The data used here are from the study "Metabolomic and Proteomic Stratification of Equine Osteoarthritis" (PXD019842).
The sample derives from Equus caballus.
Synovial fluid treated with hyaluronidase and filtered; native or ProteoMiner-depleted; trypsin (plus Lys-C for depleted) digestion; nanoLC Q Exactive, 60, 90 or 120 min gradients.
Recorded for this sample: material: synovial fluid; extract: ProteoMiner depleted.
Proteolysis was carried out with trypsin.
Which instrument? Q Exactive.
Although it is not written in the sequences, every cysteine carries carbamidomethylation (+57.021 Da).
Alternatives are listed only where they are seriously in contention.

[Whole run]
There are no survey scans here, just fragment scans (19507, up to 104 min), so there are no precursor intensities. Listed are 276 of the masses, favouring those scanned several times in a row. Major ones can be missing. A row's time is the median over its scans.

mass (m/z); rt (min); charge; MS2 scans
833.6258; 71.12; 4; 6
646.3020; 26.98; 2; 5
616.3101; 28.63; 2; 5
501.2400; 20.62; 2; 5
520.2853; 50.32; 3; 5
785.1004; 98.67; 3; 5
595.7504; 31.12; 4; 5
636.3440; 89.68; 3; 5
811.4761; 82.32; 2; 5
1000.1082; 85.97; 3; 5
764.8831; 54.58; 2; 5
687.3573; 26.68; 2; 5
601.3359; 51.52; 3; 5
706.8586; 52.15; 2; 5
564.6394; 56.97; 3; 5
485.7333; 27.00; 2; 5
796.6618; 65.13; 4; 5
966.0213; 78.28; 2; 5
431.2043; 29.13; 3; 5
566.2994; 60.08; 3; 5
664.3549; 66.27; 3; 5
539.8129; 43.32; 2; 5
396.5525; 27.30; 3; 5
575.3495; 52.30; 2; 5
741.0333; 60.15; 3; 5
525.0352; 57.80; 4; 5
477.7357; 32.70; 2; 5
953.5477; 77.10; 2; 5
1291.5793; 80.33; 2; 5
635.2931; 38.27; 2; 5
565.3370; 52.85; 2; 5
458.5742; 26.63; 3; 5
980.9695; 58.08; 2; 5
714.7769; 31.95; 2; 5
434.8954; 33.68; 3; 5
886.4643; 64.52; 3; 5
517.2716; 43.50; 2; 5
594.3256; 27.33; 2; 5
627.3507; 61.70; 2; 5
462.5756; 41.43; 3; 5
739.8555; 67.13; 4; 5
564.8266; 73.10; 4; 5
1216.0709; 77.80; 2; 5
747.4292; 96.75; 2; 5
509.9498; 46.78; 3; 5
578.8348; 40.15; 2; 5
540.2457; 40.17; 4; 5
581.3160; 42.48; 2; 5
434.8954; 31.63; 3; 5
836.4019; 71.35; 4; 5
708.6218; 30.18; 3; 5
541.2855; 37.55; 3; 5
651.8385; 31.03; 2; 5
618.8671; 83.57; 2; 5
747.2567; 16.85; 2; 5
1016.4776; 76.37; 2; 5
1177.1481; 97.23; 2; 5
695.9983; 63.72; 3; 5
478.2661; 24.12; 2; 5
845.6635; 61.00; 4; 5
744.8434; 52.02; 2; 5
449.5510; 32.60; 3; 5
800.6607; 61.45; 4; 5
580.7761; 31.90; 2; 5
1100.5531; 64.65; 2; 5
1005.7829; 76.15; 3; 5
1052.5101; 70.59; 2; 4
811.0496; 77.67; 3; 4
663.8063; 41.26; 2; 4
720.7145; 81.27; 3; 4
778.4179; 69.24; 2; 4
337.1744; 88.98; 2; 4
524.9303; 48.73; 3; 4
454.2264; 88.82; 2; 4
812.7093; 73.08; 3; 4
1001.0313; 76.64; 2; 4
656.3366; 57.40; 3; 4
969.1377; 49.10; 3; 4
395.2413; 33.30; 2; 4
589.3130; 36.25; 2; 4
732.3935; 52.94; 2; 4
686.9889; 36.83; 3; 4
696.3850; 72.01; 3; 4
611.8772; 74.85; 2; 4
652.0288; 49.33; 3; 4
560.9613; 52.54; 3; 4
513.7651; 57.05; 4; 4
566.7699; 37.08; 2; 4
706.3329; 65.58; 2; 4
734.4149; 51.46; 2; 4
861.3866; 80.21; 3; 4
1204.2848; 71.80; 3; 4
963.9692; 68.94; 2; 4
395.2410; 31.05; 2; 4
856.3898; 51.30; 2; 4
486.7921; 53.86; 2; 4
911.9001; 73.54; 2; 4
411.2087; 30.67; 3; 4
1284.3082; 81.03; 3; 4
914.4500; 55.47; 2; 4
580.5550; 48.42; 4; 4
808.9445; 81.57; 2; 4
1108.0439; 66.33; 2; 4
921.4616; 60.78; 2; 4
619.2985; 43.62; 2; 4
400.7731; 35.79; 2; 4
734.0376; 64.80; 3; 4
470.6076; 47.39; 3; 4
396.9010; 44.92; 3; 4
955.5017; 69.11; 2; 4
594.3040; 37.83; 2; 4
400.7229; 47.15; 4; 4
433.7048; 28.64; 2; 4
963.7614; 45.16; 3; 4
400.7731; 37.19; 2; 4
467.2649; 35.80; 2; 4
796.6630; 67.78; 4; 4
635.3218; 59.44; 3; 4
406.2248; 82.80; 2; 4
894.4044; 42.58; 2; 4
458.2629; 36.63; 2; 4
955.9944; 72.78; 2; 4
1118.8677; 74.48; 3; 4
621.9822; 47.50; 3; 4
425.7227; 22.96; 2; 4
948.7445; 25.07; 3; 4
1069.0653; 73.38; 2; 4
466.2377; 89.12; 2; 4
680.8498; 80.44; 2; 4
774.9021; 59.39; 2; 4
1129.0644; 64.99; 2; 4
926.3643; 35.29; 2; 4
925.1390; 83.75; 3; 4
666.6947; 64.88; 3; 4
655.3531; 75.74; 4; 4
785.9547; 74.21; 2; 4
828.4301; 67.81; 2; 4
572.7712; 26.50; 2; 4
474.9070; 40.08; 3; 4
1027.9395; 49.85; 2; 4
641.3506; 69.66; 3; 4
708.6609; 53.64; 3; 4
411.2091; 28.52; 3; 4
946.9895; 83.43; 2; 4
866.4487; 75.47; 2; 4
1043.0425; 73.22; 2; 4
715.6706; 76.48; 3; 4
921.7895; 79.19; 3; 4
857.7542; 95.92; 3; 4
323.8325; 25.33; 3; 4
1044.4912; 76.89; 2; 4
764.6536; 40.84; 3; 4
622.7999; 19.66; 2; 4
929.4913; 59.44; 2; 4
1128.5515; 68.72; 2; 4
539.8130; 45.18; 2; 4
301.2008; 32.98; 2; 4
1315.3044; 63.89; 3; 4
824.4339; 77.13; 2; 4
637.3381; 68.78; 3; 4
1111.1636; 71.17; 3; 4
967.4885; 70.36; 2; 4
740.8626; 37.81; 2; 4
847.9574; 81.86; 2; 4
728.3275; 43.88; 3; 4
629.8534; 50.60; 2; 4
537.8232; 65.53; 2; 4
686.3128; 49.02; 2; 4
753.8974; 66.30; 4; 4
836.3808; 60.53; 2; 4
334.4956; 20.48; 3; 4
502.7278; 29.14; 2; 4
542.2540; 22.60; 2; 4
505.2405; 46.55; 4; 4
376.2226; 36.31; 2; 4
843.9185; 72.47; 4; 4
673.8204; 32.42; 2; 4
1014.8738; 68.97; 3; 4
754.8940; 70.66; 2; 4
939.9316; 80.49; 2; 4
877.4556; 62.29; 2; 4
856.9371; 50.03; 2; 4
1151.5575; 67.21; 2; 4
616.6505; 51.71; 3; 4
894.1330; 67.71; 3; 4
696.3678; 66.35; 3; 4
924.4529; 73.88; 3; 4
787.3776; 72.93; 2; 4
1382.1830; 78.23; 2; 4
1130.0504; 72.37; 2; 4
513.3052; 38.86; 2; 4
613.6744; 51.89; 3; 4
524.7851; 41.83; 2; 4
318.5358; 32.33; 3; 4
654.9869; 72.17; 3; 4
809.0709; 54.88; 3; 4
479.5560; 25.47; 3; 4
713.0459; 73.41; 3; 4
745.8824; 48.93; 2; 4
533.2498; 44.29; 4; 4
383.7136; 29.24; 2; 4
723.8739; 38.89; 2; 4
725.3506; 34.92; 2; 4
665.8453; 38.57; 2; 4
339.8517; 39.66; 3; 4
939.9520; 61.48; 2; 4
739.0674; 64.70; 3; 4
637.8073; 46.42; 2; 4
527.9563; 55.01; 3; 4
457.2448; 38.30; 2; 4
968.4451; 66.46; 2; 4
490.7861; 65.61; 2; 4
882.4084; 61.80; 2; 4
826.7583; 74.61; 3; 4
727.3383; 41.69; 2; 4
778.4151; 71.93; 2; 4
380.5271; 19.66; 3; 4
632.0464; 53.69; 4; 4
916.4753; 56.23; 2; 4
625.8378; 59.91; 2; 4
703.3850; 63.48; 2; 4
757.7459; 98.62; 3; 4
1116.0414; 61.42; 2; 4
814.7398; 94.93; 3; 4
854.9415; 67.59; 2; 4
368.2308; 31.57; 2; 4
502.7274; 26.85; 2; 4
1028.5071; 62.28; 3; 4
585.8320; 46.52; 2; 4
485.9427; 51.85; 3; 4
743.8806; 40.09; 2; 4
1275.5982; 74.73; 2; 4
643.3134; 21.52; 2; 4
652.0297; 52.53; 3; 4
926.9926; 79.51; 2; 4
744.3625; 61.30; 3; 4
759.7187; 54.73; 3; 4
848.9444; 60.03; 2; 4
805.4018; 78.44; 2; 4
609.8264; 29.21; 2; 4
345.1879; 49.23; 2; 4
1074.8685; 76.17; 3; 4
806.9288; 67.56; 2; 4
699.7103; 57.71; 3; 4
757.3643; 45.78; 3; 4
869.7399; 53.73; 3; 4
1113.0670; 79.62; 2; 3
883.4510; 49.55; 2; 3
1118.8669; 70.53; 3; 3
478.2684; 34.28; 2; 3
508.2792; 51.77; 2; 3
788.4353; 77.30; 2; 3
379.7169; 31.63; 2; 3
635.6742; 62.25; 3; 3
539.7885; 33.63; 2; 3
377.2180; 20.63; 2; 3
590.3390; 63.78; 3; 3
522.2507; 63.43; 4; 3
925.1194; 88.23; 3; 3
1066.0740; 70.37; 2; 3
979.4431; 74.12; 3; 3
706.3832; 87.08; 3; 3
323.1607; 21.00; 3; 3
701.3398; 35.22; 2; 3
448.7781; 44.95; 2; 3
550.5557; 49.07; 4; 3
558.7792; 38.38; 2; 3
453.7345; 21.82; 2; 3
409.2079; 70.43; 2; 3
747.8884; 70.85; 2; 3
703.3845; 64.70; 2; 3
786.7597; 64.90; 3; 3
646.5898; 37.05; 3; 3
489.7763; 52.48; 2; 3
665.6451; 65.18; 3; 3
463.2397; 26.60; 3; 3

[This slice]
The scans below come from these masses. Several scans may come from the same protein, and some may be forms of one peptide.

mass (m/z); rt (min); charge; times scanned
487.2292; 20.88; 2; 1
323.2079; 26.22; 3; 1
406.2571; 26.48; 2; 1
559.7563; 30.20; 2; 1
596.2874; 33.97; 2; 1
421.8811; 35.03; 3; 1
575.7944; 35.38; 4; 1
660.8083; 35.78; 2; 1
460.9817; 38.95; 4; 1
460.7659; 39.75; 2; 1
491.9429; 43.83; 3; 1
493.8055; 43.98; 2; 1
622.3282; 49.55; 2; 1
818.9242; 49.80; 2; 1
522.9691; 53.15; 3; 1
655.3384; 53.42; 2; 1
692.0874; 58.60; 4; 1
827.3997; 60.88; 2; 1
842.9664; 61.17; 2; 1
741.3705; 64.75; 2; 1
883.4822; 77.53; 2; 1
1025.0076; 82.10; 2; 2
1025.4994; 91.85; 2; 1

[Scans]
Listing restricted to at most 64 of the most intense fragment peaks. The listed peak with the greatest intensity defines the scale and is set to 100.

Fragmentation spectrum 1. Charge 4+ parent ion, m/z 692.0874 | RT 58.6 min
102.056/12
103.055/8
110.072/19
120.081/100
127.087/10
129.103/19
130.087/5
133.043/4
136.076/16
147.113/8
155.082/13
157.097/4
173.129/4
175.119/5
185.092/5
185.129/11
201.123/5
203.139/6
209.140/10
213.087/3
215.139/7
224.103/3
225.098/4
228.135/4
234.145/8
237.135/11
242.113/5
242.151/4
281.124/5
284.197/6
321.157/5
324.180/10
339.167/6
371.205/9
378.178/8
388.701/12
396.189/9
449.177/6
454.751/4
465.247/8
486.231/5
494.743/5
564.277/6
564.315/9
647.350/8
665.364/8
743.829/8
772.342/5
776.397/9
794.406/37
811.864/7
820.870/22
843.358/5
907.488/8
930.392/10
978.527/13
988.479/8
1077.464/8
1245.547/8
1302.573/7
Top hit: HVLDVTEIAFPGPSGPAFSNQDDHSK
Chance of being right: 99%
Fragment assignments:
y1: 147.113
y2: 234.145
y3: 371.205
y4: 486.231
y7: 843.358
y8: 930.392
y9: 1077.464
y11: 1245.547
y12: 1302.573
y14 2+: 743.829
y15 2+: 772.342
y16 2+: 820.870
b2: 237.135
b4: 465.247
b5: 564.315
b6: 665.364
b7: 794.406
b8: 907.488
b9: 978.527
y1-H2O: 129.103
y1-NH3: 130.087
y16-H2O 2+: 811.864
b6-H2O: 647.350
b6-H2O 2+: 324.180
b7-H2O: 776.397
b7-H2O 2+: 388.701
a2: 209.140
internal PG-CO: 127.087
internal PG: 155.082
internal PS-CO: 157.097
internal VT-CO: 173.129
internal PS: 185.092
internal IA: 185.129
internal VT: 201.123
internal GPS-H2O: 224.103
internal HS: 225.098
internal GPS: 242.113
internal PGPS: 339.167
internal PGPSG: 396.189
immonium E: 102.056
immonium H: 110.072
immonium F: 120.081

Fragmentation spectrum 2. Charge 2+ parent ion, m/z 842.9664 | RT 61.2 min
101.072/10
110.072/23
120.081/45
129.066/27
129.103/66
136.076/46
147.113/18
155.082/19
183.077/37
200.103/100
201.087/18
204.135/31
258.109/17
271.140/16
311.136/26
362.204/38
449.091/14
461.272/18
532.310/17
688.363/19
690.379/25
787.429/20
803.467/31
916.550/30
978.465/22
Top hit: AQAGAEQLLLSAAVSAGK
Chance of being right: 99%
Fragment assignments:
y1: 147.113
y2: 204.135
y4: 362.204
y5: 461.272
y6: 532.310
y8: 690.379
y9: 803.467
y10: 916.550
b2: 200.103
b3: 271.140
y1-H2O: 129.103
b2-NH3: 183.077
b4-NH3: 311.136
internal AG: 129.066
internal AE: 201.087
internal EQ: 258.109
immonium Q: 101.072

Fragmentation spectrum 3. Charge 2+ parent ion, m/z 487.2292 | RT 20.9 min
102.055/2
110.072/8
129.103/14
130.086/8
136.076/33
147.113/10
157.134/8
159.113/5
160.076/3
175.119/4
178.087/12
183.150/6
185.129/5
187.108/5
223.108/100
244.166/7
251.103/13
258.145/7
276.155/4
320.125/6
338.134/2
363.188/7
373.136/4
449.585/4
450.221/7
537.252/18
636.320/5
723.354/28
Top hit: SYSVSSSEK
Chance of being right: 99%
Fragment assignments:
y1: 147.113
y2: 276.155
y3: 363.188
y4: 450.221
y5: 537.252
y6: 636.320
y7: 723.354
b2: 251.103
b3: 338.134
y1-H2O: 129.103
y1-NH3: 130.086
y2-H2O: 258.145
b3-H2O: 320.125
a2: 223.108
internal SV-CO: 159.113
internal SV: 187.108
immonium E: 102.055
immonium Y: 136.076

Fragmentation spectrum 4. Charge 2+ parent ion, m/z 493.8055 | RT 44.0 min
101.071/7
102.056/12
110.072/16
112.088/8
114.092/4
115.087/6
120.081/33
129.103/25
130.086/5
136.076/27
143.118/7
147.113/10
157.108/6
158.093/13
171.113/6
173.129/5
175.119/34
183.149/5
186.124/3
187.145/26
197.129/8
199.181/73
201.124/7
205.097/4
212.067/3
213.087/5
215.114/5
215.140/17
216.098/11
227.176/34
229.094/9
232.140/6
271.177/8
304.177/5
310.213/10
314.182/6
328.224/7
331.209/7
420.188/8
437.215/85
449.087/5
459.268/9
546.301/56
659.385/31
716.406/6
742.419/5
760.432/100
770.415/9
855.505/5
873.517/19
Top hit: ILTLSQVGR
Chance of being right: 99%
Fragment assignments:
y1: 175.119
y2: 232.140
y3: 331.209
y4: 459.268
y5: 546.301
y6: 659.385
y7: 760.432
y8: 873.517
b2: 227.176
b3: 328.224
y1-H2O: 157.108
y1-NH3: 158.093
y2-NH3: 215.114
y3-NH3: 314.182
y7-H2O: 742.419
y8-H2O: 855.505
b3-H2O: 310.213
a2: 199.181
internal LS-CO: 173.129
internal LT-CO: 187.145
internal LT-H2O: 197.129
internal LS: 201.124
internal LT: 215.140
internal SQ: 216.098
immonium Q: 101.071
immonium R-NH3: 112.088

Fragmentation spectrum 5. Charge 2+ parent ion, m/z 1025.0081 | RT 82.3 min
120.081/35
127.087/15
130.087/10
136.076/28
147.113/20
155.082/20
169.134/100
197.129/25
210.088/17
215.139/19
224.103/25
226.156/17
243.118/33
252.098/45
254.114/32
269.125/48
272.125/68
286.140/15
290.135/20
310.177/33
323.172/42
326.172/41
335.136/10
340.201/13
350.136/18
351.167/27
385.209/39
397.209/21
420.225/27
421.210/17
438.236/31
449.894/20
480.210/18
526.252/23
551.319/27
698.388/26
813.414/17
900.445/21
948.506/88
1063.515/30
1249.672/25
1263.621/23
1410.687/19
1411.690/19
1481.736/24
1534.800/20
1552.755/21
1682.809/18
Top hit: NGPVEAAFTVYSDFLQYK
Chance of being right: 99%
Fragment assignments:
y1: 147.113
y2: 310.177
y3: 438.236
y4: 551.319
y5: 698.388
y6: 813.414
y7: 900.445
y8: 1063.515
y10: 1263.621
y11: 1410.687
y12: 1481.736
y13: 1552.755
b3: 269.125
y1-NH3: 130.087
y3-H2O: 420.225
y3-NH3: 421.210
b3-NH3: 252.098
b4-NH3: 351.167
b5-NH3: 480.210
internal EAA-H2O: 254.114
internal EAA: 272.125
internal PVE: 326.172
internal SDF: 350.136
internal PVEA: 397.209
immonium F: 120.081
immonium Y: 136.076
y11 iso1: 1411.690

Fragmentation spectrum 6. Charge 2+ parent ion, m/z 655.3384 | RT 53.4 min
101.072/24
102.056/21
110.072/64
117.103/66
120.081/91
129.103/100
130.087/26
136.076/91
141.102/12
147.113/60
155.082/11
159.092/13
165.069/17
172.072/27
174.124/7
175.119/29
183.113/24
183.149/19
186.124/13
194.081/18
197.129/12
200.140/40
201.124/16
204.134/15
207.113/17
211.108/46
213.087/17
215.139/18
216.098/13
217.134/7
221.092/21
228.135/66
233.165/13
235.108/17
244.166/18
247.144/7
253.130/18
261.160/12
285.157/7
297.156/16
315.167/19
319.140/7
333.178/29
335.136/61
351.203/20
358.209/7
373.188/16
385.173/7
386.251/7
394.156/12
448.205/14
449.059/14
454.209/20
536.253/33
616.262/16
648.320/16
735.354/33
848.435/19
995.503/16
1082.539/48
Top hit: VQSFLSSLDGEK
Chance of being right: 99%
Fragment assignments:
y1: 147.113
y3: 333.178
y4: 448.205
y6: 648.320
y7: 735.354
y8: 848.435
y9: 995.503
y10: 1082.539
b2: 228.135
b3: 315.167
y1-H2O: 129.103
y1-NH3: 130.087
b2-NH3: 211.108
b3-H2O: 297.156
a2: 200.140
immonium Q: 101.072
immonium E: 102.056
immonium F: 120.081

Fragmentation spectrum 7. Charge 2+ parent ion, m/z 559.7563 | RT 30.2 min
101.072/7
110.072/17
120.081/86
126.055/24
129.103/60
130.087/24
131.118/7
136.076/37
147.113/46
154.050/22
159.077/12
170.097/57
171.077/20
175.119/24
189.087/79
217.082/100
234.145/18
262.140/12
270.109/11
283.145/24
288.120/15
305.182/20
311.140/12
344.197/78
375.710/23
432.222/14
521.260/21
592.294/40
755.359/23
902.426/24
Top hit: SEFYASEASK
Chance of being right: 99%
Fragment assignments:
y1: 147.113
y2: 234.145
y3: 305.182
y5: 521.260
y6: 592.294
y7: 755.359
y8: 902.426
b2: 217.082
y1-H2O: 129.103
y1-NH3: 130.087
a2: 189.087
internal AS: 159.077
internal ASE-H2O: 270.109
internal FY-CO: 283.145
internal ASE: 288.120
internal FY: 311.140
immonium F: 120.081
immonium Y: 136.076

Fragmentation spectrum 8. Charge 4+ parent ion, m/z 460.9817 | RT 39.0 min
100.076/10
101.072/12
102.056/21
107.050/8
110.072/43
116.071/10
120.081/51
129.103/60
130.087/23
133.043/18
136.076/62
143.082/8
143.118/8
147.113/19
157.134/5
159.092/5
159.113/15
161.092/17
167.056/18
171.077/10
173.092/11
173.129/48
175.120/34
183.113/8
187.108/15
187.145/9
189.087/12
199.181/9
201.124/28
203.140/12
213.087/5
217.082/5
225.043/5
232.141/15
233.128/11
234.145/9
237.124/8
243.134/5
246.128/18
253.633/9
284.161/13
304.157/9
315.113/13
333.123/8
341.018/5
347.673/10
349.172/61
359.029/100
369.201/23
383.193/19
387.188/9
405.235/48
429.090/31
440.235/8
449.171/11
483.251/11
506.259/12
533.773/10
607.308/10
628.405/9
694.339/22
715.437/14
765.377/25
Top hit: ATCIETVTSLASTHHGR
Chance of being right: 99%
Fragment assignments:
y1: 175.120
y2: 232.141
y3: 369.201
y4: 506.259
y4 2+: 253.633
y5: 607.308
y5 2+: 304.157
y6: 694.339
y6 2+: 347.673
y7: 765.377
y7 2+: 383.193
y9 2+: 483.251
y10 2+: 533.773
b2: 173.092
b3: 333.123
b3-H2O: 315.113
immonium E: 102.056
immonium H: 110.072
immonium C(cam): 133.043

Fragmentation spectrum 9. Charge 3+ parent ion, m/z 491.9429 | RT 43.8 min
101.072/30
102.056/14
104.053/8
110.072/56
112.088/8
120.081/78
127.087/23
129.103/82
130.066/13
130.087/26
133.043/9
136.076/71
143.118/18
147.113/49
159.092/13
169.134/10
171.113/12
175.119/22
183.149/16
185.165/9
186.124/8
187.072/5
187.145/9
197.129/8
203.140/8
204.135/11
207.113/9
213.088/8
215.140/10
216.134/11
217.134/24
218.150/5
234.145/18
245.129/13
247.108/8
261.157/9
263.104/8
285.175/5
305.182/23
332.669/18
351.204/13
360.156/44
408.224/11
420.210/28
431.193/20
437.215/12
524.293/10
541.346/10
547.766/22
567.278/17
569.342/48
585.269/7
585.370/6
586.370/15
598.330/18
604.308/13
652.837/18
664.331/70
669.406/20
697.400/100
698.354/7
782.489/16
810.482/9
Top hit: VARIEQIPFDASK
Chance of being right: 99%
Fragment assignments:
y1: 147.113
y2: 234.145
y3: 305.182
y4: 420.210
y5: 567.278
y6: 664.331
y6 2+: 332.669
b2: 171.113
b5: 569.342
b5 2+: 285.175
b6: 697.400
b7: 810.482
y1-H2O: 129.103
y1-NH3: 130.087
y2-H2O: 216.134
a2: 143.118
a5: 541.346
a6: 669.406
a7: 782.489
internal DA: 187.072
internal PF-CO: 217.134
internal PF: 245.129
internal FD: 263.104
internal PFD: 360.156
internal PFDA: 431.193
immonium Q: 101.072
immonium E: 102.056
immonium R-NH3: 112.088
immonium F: 120.081

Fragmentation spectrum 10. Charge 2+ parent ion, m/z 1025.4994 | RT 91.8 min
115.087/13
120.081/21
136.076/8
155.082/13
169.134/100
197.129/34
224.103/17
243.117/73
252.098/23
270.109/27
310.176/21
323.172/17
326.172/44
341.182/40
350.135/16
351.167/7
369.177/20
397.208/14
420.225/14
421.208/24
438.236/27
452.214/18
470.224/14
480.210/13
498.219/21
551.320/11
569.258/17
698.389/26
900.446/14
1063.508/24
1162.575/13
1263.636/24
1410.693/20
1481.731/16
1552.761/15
Relative to scan 5, the neutral mass is about 0.98 Da heavier. Recurring here: scan 5's y4, y5, y7, y8, y10, y11, y12 and y13. Moved by the same mass: scan 5's b3 to 270.109.
Top hit: N[+0.9840]GPVEAAFTVYSDFLQYK
Chance of being right: 98%
Fragment assignments:
y2: 310.176
y3: 438.236
y4: 551.320
y5: 698.389
y7: 900.446
y8: 1063.508
y9: 1162.575
y10: 1263.636
y11: 1410.693
y12: 1481.731
y13: 1552.761
b3: 270.109
b4: 369.177
b5: 498.219
b6: 569.258
y3-H2O: 420.225
y3-NH3: 421.208
b3-H2O: 252.098
b4-H2O: 351.167
b5-H2O: 480.210
a4: 341.182
a5: 470.224
internal GP: 155.082
internal PV-CO: 169.134
internal PV: 197.129
internal PVE: 326.172
internal SDF: 350.135
internal PVEA: 397.208
immonium F: 120.081
immonium Y: 136.076

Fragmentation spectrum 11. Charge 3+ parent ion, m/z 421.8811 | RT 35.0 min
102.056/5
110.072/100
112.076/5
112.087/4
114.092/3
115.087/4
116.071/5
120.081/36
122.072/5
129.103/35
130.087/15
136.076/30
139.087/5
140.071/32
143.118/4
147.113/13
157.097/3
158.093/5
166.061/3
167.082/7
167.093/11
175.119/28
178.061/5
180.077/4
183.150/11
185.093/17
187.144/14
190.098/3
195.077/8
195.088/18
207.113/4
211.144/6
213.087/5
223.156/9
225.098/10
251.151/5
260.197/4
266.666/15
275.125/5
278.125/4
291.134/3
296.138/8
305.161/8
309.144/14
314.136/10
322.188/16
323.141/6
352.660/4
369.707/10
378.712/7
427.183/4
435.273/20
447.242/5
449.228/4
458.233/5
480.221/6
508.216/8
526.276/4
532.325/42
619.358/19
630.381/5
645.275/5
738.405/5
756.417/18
Top hit: [-17.0265]-QTTGHHSPLFR
Chance of being right: 99%
Fragment assignments:
y1: 175.119
y2: 322.188
y3: 435.273
y4: 532.325
y4 2+: 266.666
y5: 619.358
y6: 756.417
y6 2+: 378.712
y7 2+: 447.242
y9 2+: 526.276
b2: 213.087
b3: 314.136
b5: 508.216
b6: 645.275
b6 2+: 323.141
y1-NH3: 158.093
y2-NH3: 305.161
y6-H2O: 738.405
y6-H2O 2+: 369.707
b2-H2O: 195.077
a2: 185.093
a5: 480.221
internal GH-CO: 167.093
internal PL-CO: 183.150
internal GH: 195.088
internal PL: 211.144
internal HS: 225.098
internal HH: 275.125
internal TGH-H2O: 278.125
internal TGH: 296.138
immonium H: 110.072
immonium R-NH3: 112.087
immonium F: 120.081

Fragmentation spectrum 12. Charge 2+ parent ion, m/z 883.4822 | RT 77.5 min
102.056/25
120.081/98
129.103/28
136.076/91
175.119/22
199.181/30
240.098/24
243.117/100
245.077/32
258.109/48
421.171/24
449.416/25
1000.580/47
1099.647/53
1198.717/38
Top hit: QEYFVVAATLQDIIR
Chance of being right: 90%
Fragment assignments:
y1: 175.119
y9: 1000.580
y10: 1099.647
y11: 1198.717
b2: 258.109
b3: 421.171
b2-H2O: 240.098
immonium E: 102.056
immonium F: 120.081
immonium Y: 136.076

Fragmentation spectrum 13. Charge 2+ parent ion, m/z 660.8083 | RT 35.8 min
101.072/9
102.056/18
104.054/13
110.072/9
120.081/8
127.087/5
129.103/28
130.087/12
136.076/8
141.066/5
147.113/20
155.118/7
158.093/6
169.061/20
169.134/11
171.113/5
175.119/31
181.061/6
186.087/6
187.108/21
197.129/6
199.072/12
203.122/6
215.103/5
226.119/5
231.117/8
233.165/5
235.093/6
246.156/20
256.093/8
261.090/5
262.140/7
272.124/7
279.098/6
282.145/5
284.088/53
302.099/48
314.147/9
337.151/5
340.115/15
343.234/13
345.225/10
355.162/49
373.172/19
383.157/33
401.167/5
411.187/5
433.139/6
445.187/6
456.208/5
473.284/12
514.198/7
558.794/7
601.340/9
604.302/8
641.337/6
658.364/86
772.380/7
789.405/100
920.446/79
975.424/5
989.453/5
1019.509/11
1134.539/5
Top hit: EGDVMMGQQVAR
Chance of being right: 99%
Fragment assignments:
y1: 175.119
y2: 246.156
y3: 345.225
y4: 473.284
y5: 601.340
y6: 658.364
y7: 789.405
y8: 920.446
y9: 1019.509
y10: 1134.539
b3: 302.099
b4: 401.167
y1-NH3: 158.093
y6-NH3: 641.337
y7-NH3: 772.380
b2-H2O: 169.061
b3-H2O: 284.088
b4-H2O: 383.157
b5-H2O: 514.198
a1: 102.056
a4: 373.172
internal VA: 171.113
internal GQ: 186.087
internal DV-CO: 187.108
internal VM-CO: 203.122
internal DV: 215.103
internal VM: 231.117
internal GDV: 272.124
internal GQQ: 314.147
internal MGQQ: 445.187
immonium Q: 101.072
immonium M: 104.054

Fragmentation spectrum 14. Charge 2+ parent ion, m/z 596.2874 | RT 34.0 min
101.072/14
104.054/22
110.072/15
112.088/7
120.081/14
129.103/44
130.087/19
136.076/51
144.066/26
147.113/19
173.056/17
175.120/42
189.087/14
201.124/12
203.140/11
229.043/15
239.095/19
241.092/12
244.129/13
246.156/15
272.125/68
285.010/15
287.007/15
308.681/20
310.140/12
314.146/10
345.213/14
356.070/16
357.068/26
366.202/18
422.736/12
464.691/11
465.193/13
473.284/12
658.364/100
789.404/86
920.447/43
Against scan 13, this peptide measures about 129.04 Da lighter. Recurring here: that scan's y1, y2, y4, y6, y7 and y8. Moved by the same mass: scan 13's b3 to 173.056 (b2 here), b4 to 272.125 (b3 here).
Top hit: GDVMMGQQVAR
Chance of being right: 99%
Fragment assignments:
y1: 175.120
y2: 246.156
y4: 473.284
y6: 658.364
y7: 789.404
y8: 920.447
b2: 173.056
b3: 272.125
a3: 244.129
internal GQQ: 314.146
immonium Q: 101.072
immonium M: 104.054
immonium R-NH3: 112.088

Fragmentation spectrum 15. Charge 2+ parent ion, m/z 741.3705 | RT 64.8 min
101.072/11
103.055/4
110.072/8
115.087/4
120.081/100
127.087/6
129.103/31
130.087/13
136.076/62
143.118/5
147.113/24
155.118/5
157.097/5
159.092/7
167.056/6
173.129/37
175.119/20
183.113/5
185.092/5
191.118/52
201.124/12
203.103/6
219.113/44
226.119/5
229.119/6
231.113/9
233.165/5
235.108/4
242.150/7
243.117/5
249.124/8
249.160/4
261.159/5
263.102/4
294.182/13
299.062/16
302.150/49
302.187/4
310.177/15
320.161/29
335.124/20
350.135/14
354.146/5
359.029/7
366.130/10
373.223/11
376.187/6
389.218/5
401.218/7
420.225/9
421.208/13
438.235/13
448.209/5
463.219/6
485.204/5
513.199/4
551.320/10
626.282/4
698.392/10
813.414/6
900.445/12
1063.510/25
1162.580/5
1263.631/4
Relative to scan 5, this peptide measures about 567.28 Da lighter. Shared peaks include that scan's y2, y3, y4, y5, y6, y7, y8 and y10.
Top hit: AFTVYSDFLQYK
Chance of being right: 99%
Fragment assignments:
y1: 147.113
y2: 310.177
y3: 438.235
y4: 551.320
y5: 698.392
y6: 813.414
y7: 900.445
y8: 1063.510
y9: 1162.580
y10: 1263.631
b2: 219.113
b3: 320.161
y1-H2O: 129.103
y1-NH3: 130.087
y3-H2O: 420.225
y3-NH3: 421.208
b3-H2O: 302.150
b4-H2O: 401.218
a2: 191.118
internal TV-CO: 173.129
internal TV-H2O: 183.113
internal TV: 201.124
internal FT-H2O: 231.113
internal FL-CO: 233.165
internal DF-CO: 235.108
internal LQ: 242.150
internal FT: 249.124
internal FL: 261.159
internal DF: 263.102
internal SDF: 350.135
internal YSD: 366.130
internal DFL: 376.187
internal FLQ: 389.218
internal SDFL: 463.219
internal YSDF: 513.199
immonium Q: 101.072
immonium F: 120.081
immonium Y: 136.076

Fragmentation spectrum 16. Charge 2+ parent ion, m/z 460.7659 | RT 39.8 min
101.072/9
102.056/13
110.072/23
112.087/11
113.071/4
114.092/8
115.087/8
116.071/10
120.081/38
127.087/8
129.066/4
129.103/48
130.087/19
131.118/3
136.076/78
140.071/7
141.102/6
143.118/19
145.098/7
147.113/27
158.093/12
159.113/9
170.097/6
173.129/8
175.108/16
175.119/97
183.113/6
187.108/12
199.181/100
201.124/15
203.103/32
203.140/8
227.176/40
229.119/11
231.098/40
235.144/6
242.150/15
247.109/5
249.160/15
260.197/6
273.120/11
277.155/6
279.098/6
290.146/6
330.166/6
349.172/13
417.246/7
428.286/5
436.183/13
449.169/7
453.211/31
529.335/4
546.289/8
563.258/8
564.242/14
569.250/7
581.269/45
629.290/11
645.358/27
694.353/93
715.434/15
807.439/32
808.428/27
Top hit: ILIQYDR
Chance of being right: 99%
Fragment assignments:
y1: 175.119
y2: 290.146
y3: 453.211
y4: 581.269
y5: 694.353
y6: 807.439
b2: 227.176
y1-NH3: 158.093
y2-NH3: 273.120
y3-NH3: 436.183
y4-H2O: 563.258
y4-NH3: 564.242
a2: 199.181
internal IQ: 242.150
internal YD: 279.098
immonium Q: 101.072
immonium R-NH3: 112.087
immonium Y: 136.076

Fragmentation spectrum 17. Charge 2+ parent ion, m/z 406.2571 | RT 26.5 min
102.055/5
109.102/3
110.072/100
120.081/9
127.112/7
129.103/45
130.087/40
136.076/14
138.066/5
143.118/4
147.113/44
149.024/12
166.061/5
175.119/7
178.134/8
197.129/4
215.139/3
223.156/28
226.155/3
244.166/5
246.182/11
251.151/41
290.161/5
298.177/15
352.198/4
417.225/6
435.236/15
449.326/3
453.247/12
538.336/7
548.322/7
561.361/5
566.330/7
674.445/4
Top hit: HLTTLVK
Chance of being right: 99%
Fragment assignments:
y1: 147.113
y2: 246.182
y5: 561.361
y6: 674.445
b2: 251.151
b3: 352.198
b4: 453.247
b5: 566.330
y1-H2O: 129.103
y1-NH3: 130.087
b4-H2O: 435.236
b5-H2O: 548.322
a2: 223.156
a5: 538.336
internal LT-H2O: 197.129
internal LT: 215.139
immonium H: 110.072

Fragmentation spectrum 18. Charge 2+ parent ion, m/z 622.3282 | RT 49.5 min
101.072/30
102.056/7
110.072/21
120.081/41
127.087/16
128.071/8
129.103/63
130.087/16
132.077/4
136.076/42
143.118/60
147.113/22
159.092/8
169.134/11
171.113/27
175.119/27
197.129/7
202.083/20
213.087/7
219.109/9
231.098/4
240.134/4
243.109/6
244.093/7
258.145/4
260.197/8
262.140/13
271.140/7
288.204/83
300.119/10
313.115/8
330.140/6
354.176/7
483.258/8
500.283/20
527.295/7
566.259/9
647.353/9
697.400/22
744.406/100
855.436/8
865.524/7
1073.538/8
Top hit: GISNQPFPDLR
Chance of being right: 99%
Fragment assignments:
y1: 175.119
y2: 288.204
y4: 500.283
y5: 647.353
y6: 744.406
y9: 1073.538
b2: 171.113
b3: 258.145
y4-NH3: 483.258
y7-NH3: 855.436
b3-H2O: 240.134
b4-H2O: 354.176
a2: 143.118
internal SN: 202.083
internal PD: 213.087
internal NQ: 243.109
internal SNQ: 330.140
immonium Q: 101.072
immonium F: 120.081

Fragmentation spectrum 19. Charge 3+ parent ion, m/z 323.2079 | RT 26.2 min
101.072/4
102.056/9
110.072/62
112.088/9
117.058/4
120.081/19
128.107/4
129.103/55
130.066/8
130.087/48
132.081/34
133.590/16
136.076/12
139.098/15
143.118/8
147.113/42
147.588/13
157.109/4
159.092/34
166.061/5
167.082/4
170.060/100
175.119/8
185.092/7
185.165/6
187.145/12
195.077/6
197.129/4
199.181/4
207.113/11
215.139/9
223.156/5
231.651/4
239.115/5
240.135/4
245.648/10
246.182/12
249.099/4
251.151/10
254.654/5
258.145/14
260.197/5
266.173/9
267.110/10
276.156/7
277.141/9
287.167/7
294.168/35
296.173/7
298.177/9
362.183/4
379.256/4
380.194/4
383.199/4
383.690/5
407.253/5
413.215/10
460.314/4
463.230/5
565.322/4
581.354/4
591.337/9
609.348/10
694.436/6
Compared with scan 17, the neutral mass is about 156.10 Da heavier. The peaks in common include that scan's y1 and y2. Shifted by that mass: scan 17's b2 to 407.253 (b3 here), b4 to 609.348 (b5 here).
Top hit: RHLTTLVK
Chance of being right: 99%
Fragment assignments:
y1: 147.113
y2: 246.182
y4: 460.314
b2: 294.168
b2 2+: 147.588
b3: 407.253
b4 2+: 254.654
b5: 609.348
y1-H2O: 129.103
y1-NH3: 130.087
b2-H2O: 276.156
b2-NH3: 277.141
b4-H2O 2+: 245.648
b5-H2O: 591.337
b5-H2O 2+: 296.173
a2: 266.173
a3: 379.256
a5: 581.354
immonium H: 110.072
immonium R-NH3: 112.088

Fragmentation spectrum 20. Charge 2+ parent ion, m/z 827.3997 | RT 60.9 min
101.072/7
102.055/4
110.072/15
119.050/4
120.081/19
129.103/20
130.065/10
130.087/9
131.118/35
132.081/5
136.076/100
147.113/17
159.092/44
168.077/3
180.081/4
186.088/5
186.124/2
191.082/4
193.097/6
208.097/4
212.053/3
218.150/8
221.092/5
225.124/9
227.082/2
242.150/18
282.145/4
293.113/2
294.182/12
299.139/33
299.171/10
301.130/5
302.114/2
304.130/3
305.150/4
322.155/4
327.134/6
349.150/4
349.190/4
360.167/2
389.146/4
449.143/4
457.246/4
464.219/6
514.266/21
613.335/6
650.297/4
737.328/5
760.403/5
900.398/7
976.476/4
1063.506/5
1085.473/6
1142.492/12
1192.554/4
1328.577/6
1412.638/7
Top hit: LQGYESTDFVGYFK
Chance of being right: 99%
Fragment assignments:
y1: 147.113
y2: 294.182
y3: 457.246
y4: 514.266
y5: 613.335
y6: 760.403
y8: 976.476
y9: 1063.506
y10: 1192.554
y12: 1412.638
b2: 242.150
b3: 299.171
y1-H2O: 129.103
y1-NH3: 130.087
b2-NH3: 225.124
b3-NH3: 282.145
internal QG: 186.088
internal GY-CO: 193.097
internal GY: 221.092
internal YE: 293.113
internal QGY: 349.150
immonium Q: 101.072
immonium E: 102.055
immonium F: 120.081
immonium Y: 136.076

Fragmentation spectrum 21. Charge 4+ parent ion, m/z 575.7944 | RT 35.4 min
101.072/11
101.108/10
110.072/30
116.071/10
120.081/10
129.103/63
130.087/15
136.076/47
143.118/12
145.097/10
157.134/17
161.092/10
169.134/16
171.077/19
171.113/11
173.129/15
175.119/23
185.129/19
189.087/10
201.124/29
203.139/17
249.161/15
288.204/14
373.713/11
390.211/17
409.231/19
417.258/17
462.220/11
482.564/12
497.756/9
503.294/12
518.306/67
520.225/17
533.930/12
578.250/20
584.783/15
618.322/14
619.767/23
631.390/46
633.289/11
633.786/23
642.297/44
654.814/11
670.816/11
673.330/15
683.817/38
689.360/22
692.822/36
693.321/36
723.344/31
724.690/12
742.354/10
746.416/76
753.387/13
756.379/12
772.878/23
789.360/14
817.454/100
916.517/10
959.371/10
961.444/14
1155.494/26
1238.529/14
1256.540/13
Top hit: KPVLRDGDGDDDTVADITNRK
Chance of being right: 90%
Fragment assignments:
y3: 417.258
y4: 518.306
y5: 631.390
y6: 746.416
y6 2+: 373.713
y7: 817.454
y7 2+: 409.231
y8: 916.517
y20 3+: 724.690
b11 2+: 584.783
b12 2+: 642.297
b13 2+: 692.822
b13 3+: 462.220
b14 2+: 742.354
y1-H2O: 129.103
y1-NH3: 130.087
b12-H2O 2+: 633.289
b12-NH3 2+: 633.786
b13-H2O 2+: 683.817
a1: 101.108
internal VA-CO: 143.118
internal VA: 171.113
internal TV-CO: 173.129
internal TV: 201.124
b13 2+ iso1: 693.321

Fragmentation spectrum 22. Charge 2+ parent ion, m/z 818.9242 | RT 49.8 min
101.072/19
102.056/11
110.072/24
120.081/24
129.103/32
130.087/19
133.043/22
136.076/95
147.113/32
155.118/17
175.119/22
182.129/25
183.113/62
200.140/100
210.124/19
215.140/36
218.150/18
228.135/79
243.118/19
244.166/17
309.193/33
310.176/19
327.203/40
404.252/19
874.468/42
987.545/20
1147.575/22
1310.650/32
Top hit: QVVYCIGGENLSVAK
Chance of being right: 99%
Fragment assignments:
y1: 147.113
y2: 218.150
y4: 404.252
y9: 874.468
y10: 987.545
y11: 1147.575
y12: 1310.650
b2: 228.135
b3: 327.203
y1-H2O: 129.103
y1-NH3: 130.087
b2-H2O: 210.124
b3-H2O: 309.193
b3-NH3: 310.176
a1: 101.072
a2: 200.140
immonium E: 102.056
immonium C(cam): 133.043
immonium Y: 136.076

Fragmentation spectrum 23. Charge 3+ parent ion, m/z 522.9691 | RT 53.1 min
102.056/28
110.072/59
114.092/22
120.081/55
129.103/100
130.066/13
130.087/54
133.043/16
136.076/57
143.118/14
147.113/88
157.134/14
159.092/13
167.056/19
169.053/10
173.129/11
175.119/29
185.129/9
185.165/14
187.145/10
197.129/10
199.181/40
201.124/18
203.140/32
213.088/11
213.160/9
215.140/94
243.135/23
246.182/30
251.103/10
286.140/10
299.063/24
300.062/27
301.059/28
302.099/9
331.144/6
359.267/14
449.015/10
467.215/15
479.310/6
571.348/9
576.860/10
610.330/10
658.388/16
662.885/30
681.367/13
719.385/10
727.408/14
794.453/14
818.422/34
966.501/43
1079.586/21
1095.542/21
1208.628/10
Top hit: LEGDIAQRLPDLVK
Chance of being right: 99%
Fragment assignments:
y1: 147.113
y2: 246.182
y3: 359.267
y5: 571.348
y10 2+: 576.860
y12 2+: 662.885
y13 2+: 727.408
b2: 243.135
b11: 1208.628
y1-H2O: 129.103
y1-NH3: 130.087
a2: 215.140
internal GDI: 286.140
internal EGD: 302.099
immonium E: 102.056

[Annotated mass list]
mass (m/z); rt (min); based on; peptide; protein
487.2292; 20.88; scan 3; SYSVSSSEK; CTSB
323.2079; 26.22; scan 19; RHLTTLVK; CHI3L1
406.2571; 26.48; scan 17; HLTTLVK; CHI3L1
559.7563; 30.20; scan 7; SEFYASEASK; BAAT/Acyl-CoA thioester hydrolase C-terminal domain-containing protein (A0A3Q2HLK6)
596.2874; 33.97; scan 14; GDVMMGQQVAR; PTGR1
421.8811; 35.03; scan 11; [-17.0265]-QTTGHHSPLFR; CHI3L1
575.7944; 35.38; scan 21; KPVLRDGDGDDDTVADITNRK; SCIN
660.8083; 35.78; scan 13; EGDVMMGQQVAR; PTGR1
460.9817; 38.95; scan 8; ATCIETVTSLASTHHGR; PSMD5
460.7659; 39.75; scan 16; ILIQYDR; RPS16
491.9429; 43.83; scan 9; VARIEQIPFDASK; SCIN
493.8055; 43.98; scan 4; ILTLSQVGR; PSMD5
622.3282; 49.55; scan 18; GISNQPFPDLR; PSMD5
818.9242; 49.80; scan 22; QVVYCIGGENLSVAK; PSMD5
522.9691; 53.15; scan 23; LEGDIAQRLPDLVK; DNASE2
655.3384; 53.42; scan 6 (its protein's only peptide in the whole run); VQSFLSSLDGEK; FAM114A1 (rests on one peptide)
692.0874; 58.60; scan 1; HVLDVTEIAFPGPSGPAFSNQDDHSK; DNASE2
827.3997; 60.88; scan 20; LQGYESTDFVGYFK; SCIN
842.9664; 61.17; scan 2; AQAGAEQLLLSAAVSAGK; CHI3L1
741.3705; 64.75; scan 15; AFTVYSDFLQYK; CTSB
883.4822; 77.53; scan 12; QEYFVVAATLQDIIR; PYGB
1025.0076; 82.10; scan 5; NGPVEAAFTVYSDFLQYK; CTSB
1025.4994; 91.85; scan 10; N[+0.9840]GPVEAAFTVYSDFLQYK; CTSB

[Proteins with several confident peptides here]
- Scans 1 and 23: 2 peptides of Deoxyribonuclease-2-alpha (DNASE2, F7BNI3). These scans cover residues 179-192 and 265-290 of its 356 residues.
- Scans 2, 11, 17 and 19: 4 peptides of Chitinase-3-like protein 1 (CHI3L1, A0A3Q2LG11). These scans cover residues 152-159, 169-186 and 218-228 of its 387 residues.
- Scans 3, 5, 10 and 15: 3 peptides of Cathepsin B (CTSB, A0A3Q2LB56). These scans cover residues 274-282 and 291-308 of its 384 residues.
- Scans 4, 8, 18 and 22: 4 peptides of 26S proteasome non-ATPase regulatory subunit 5 (PSMD5, F7BBH3). These scans cover residues 102-110, 130-144, 226-242 and 402-412 of its 505 residues.
- Scans 9, 20 and 21: 3 peptides of Scinderin (SCIN, A0A3Q2KS36). These scans cover residues 99-112, 227-247 and 365-377 of its 714 residues.
- Scans 13 and 14: 2 peptides of Prostaglandin reductase 1 (PTGR1, A0A9L0S2F1). These scans cover residues 59-70 of its 329 residues.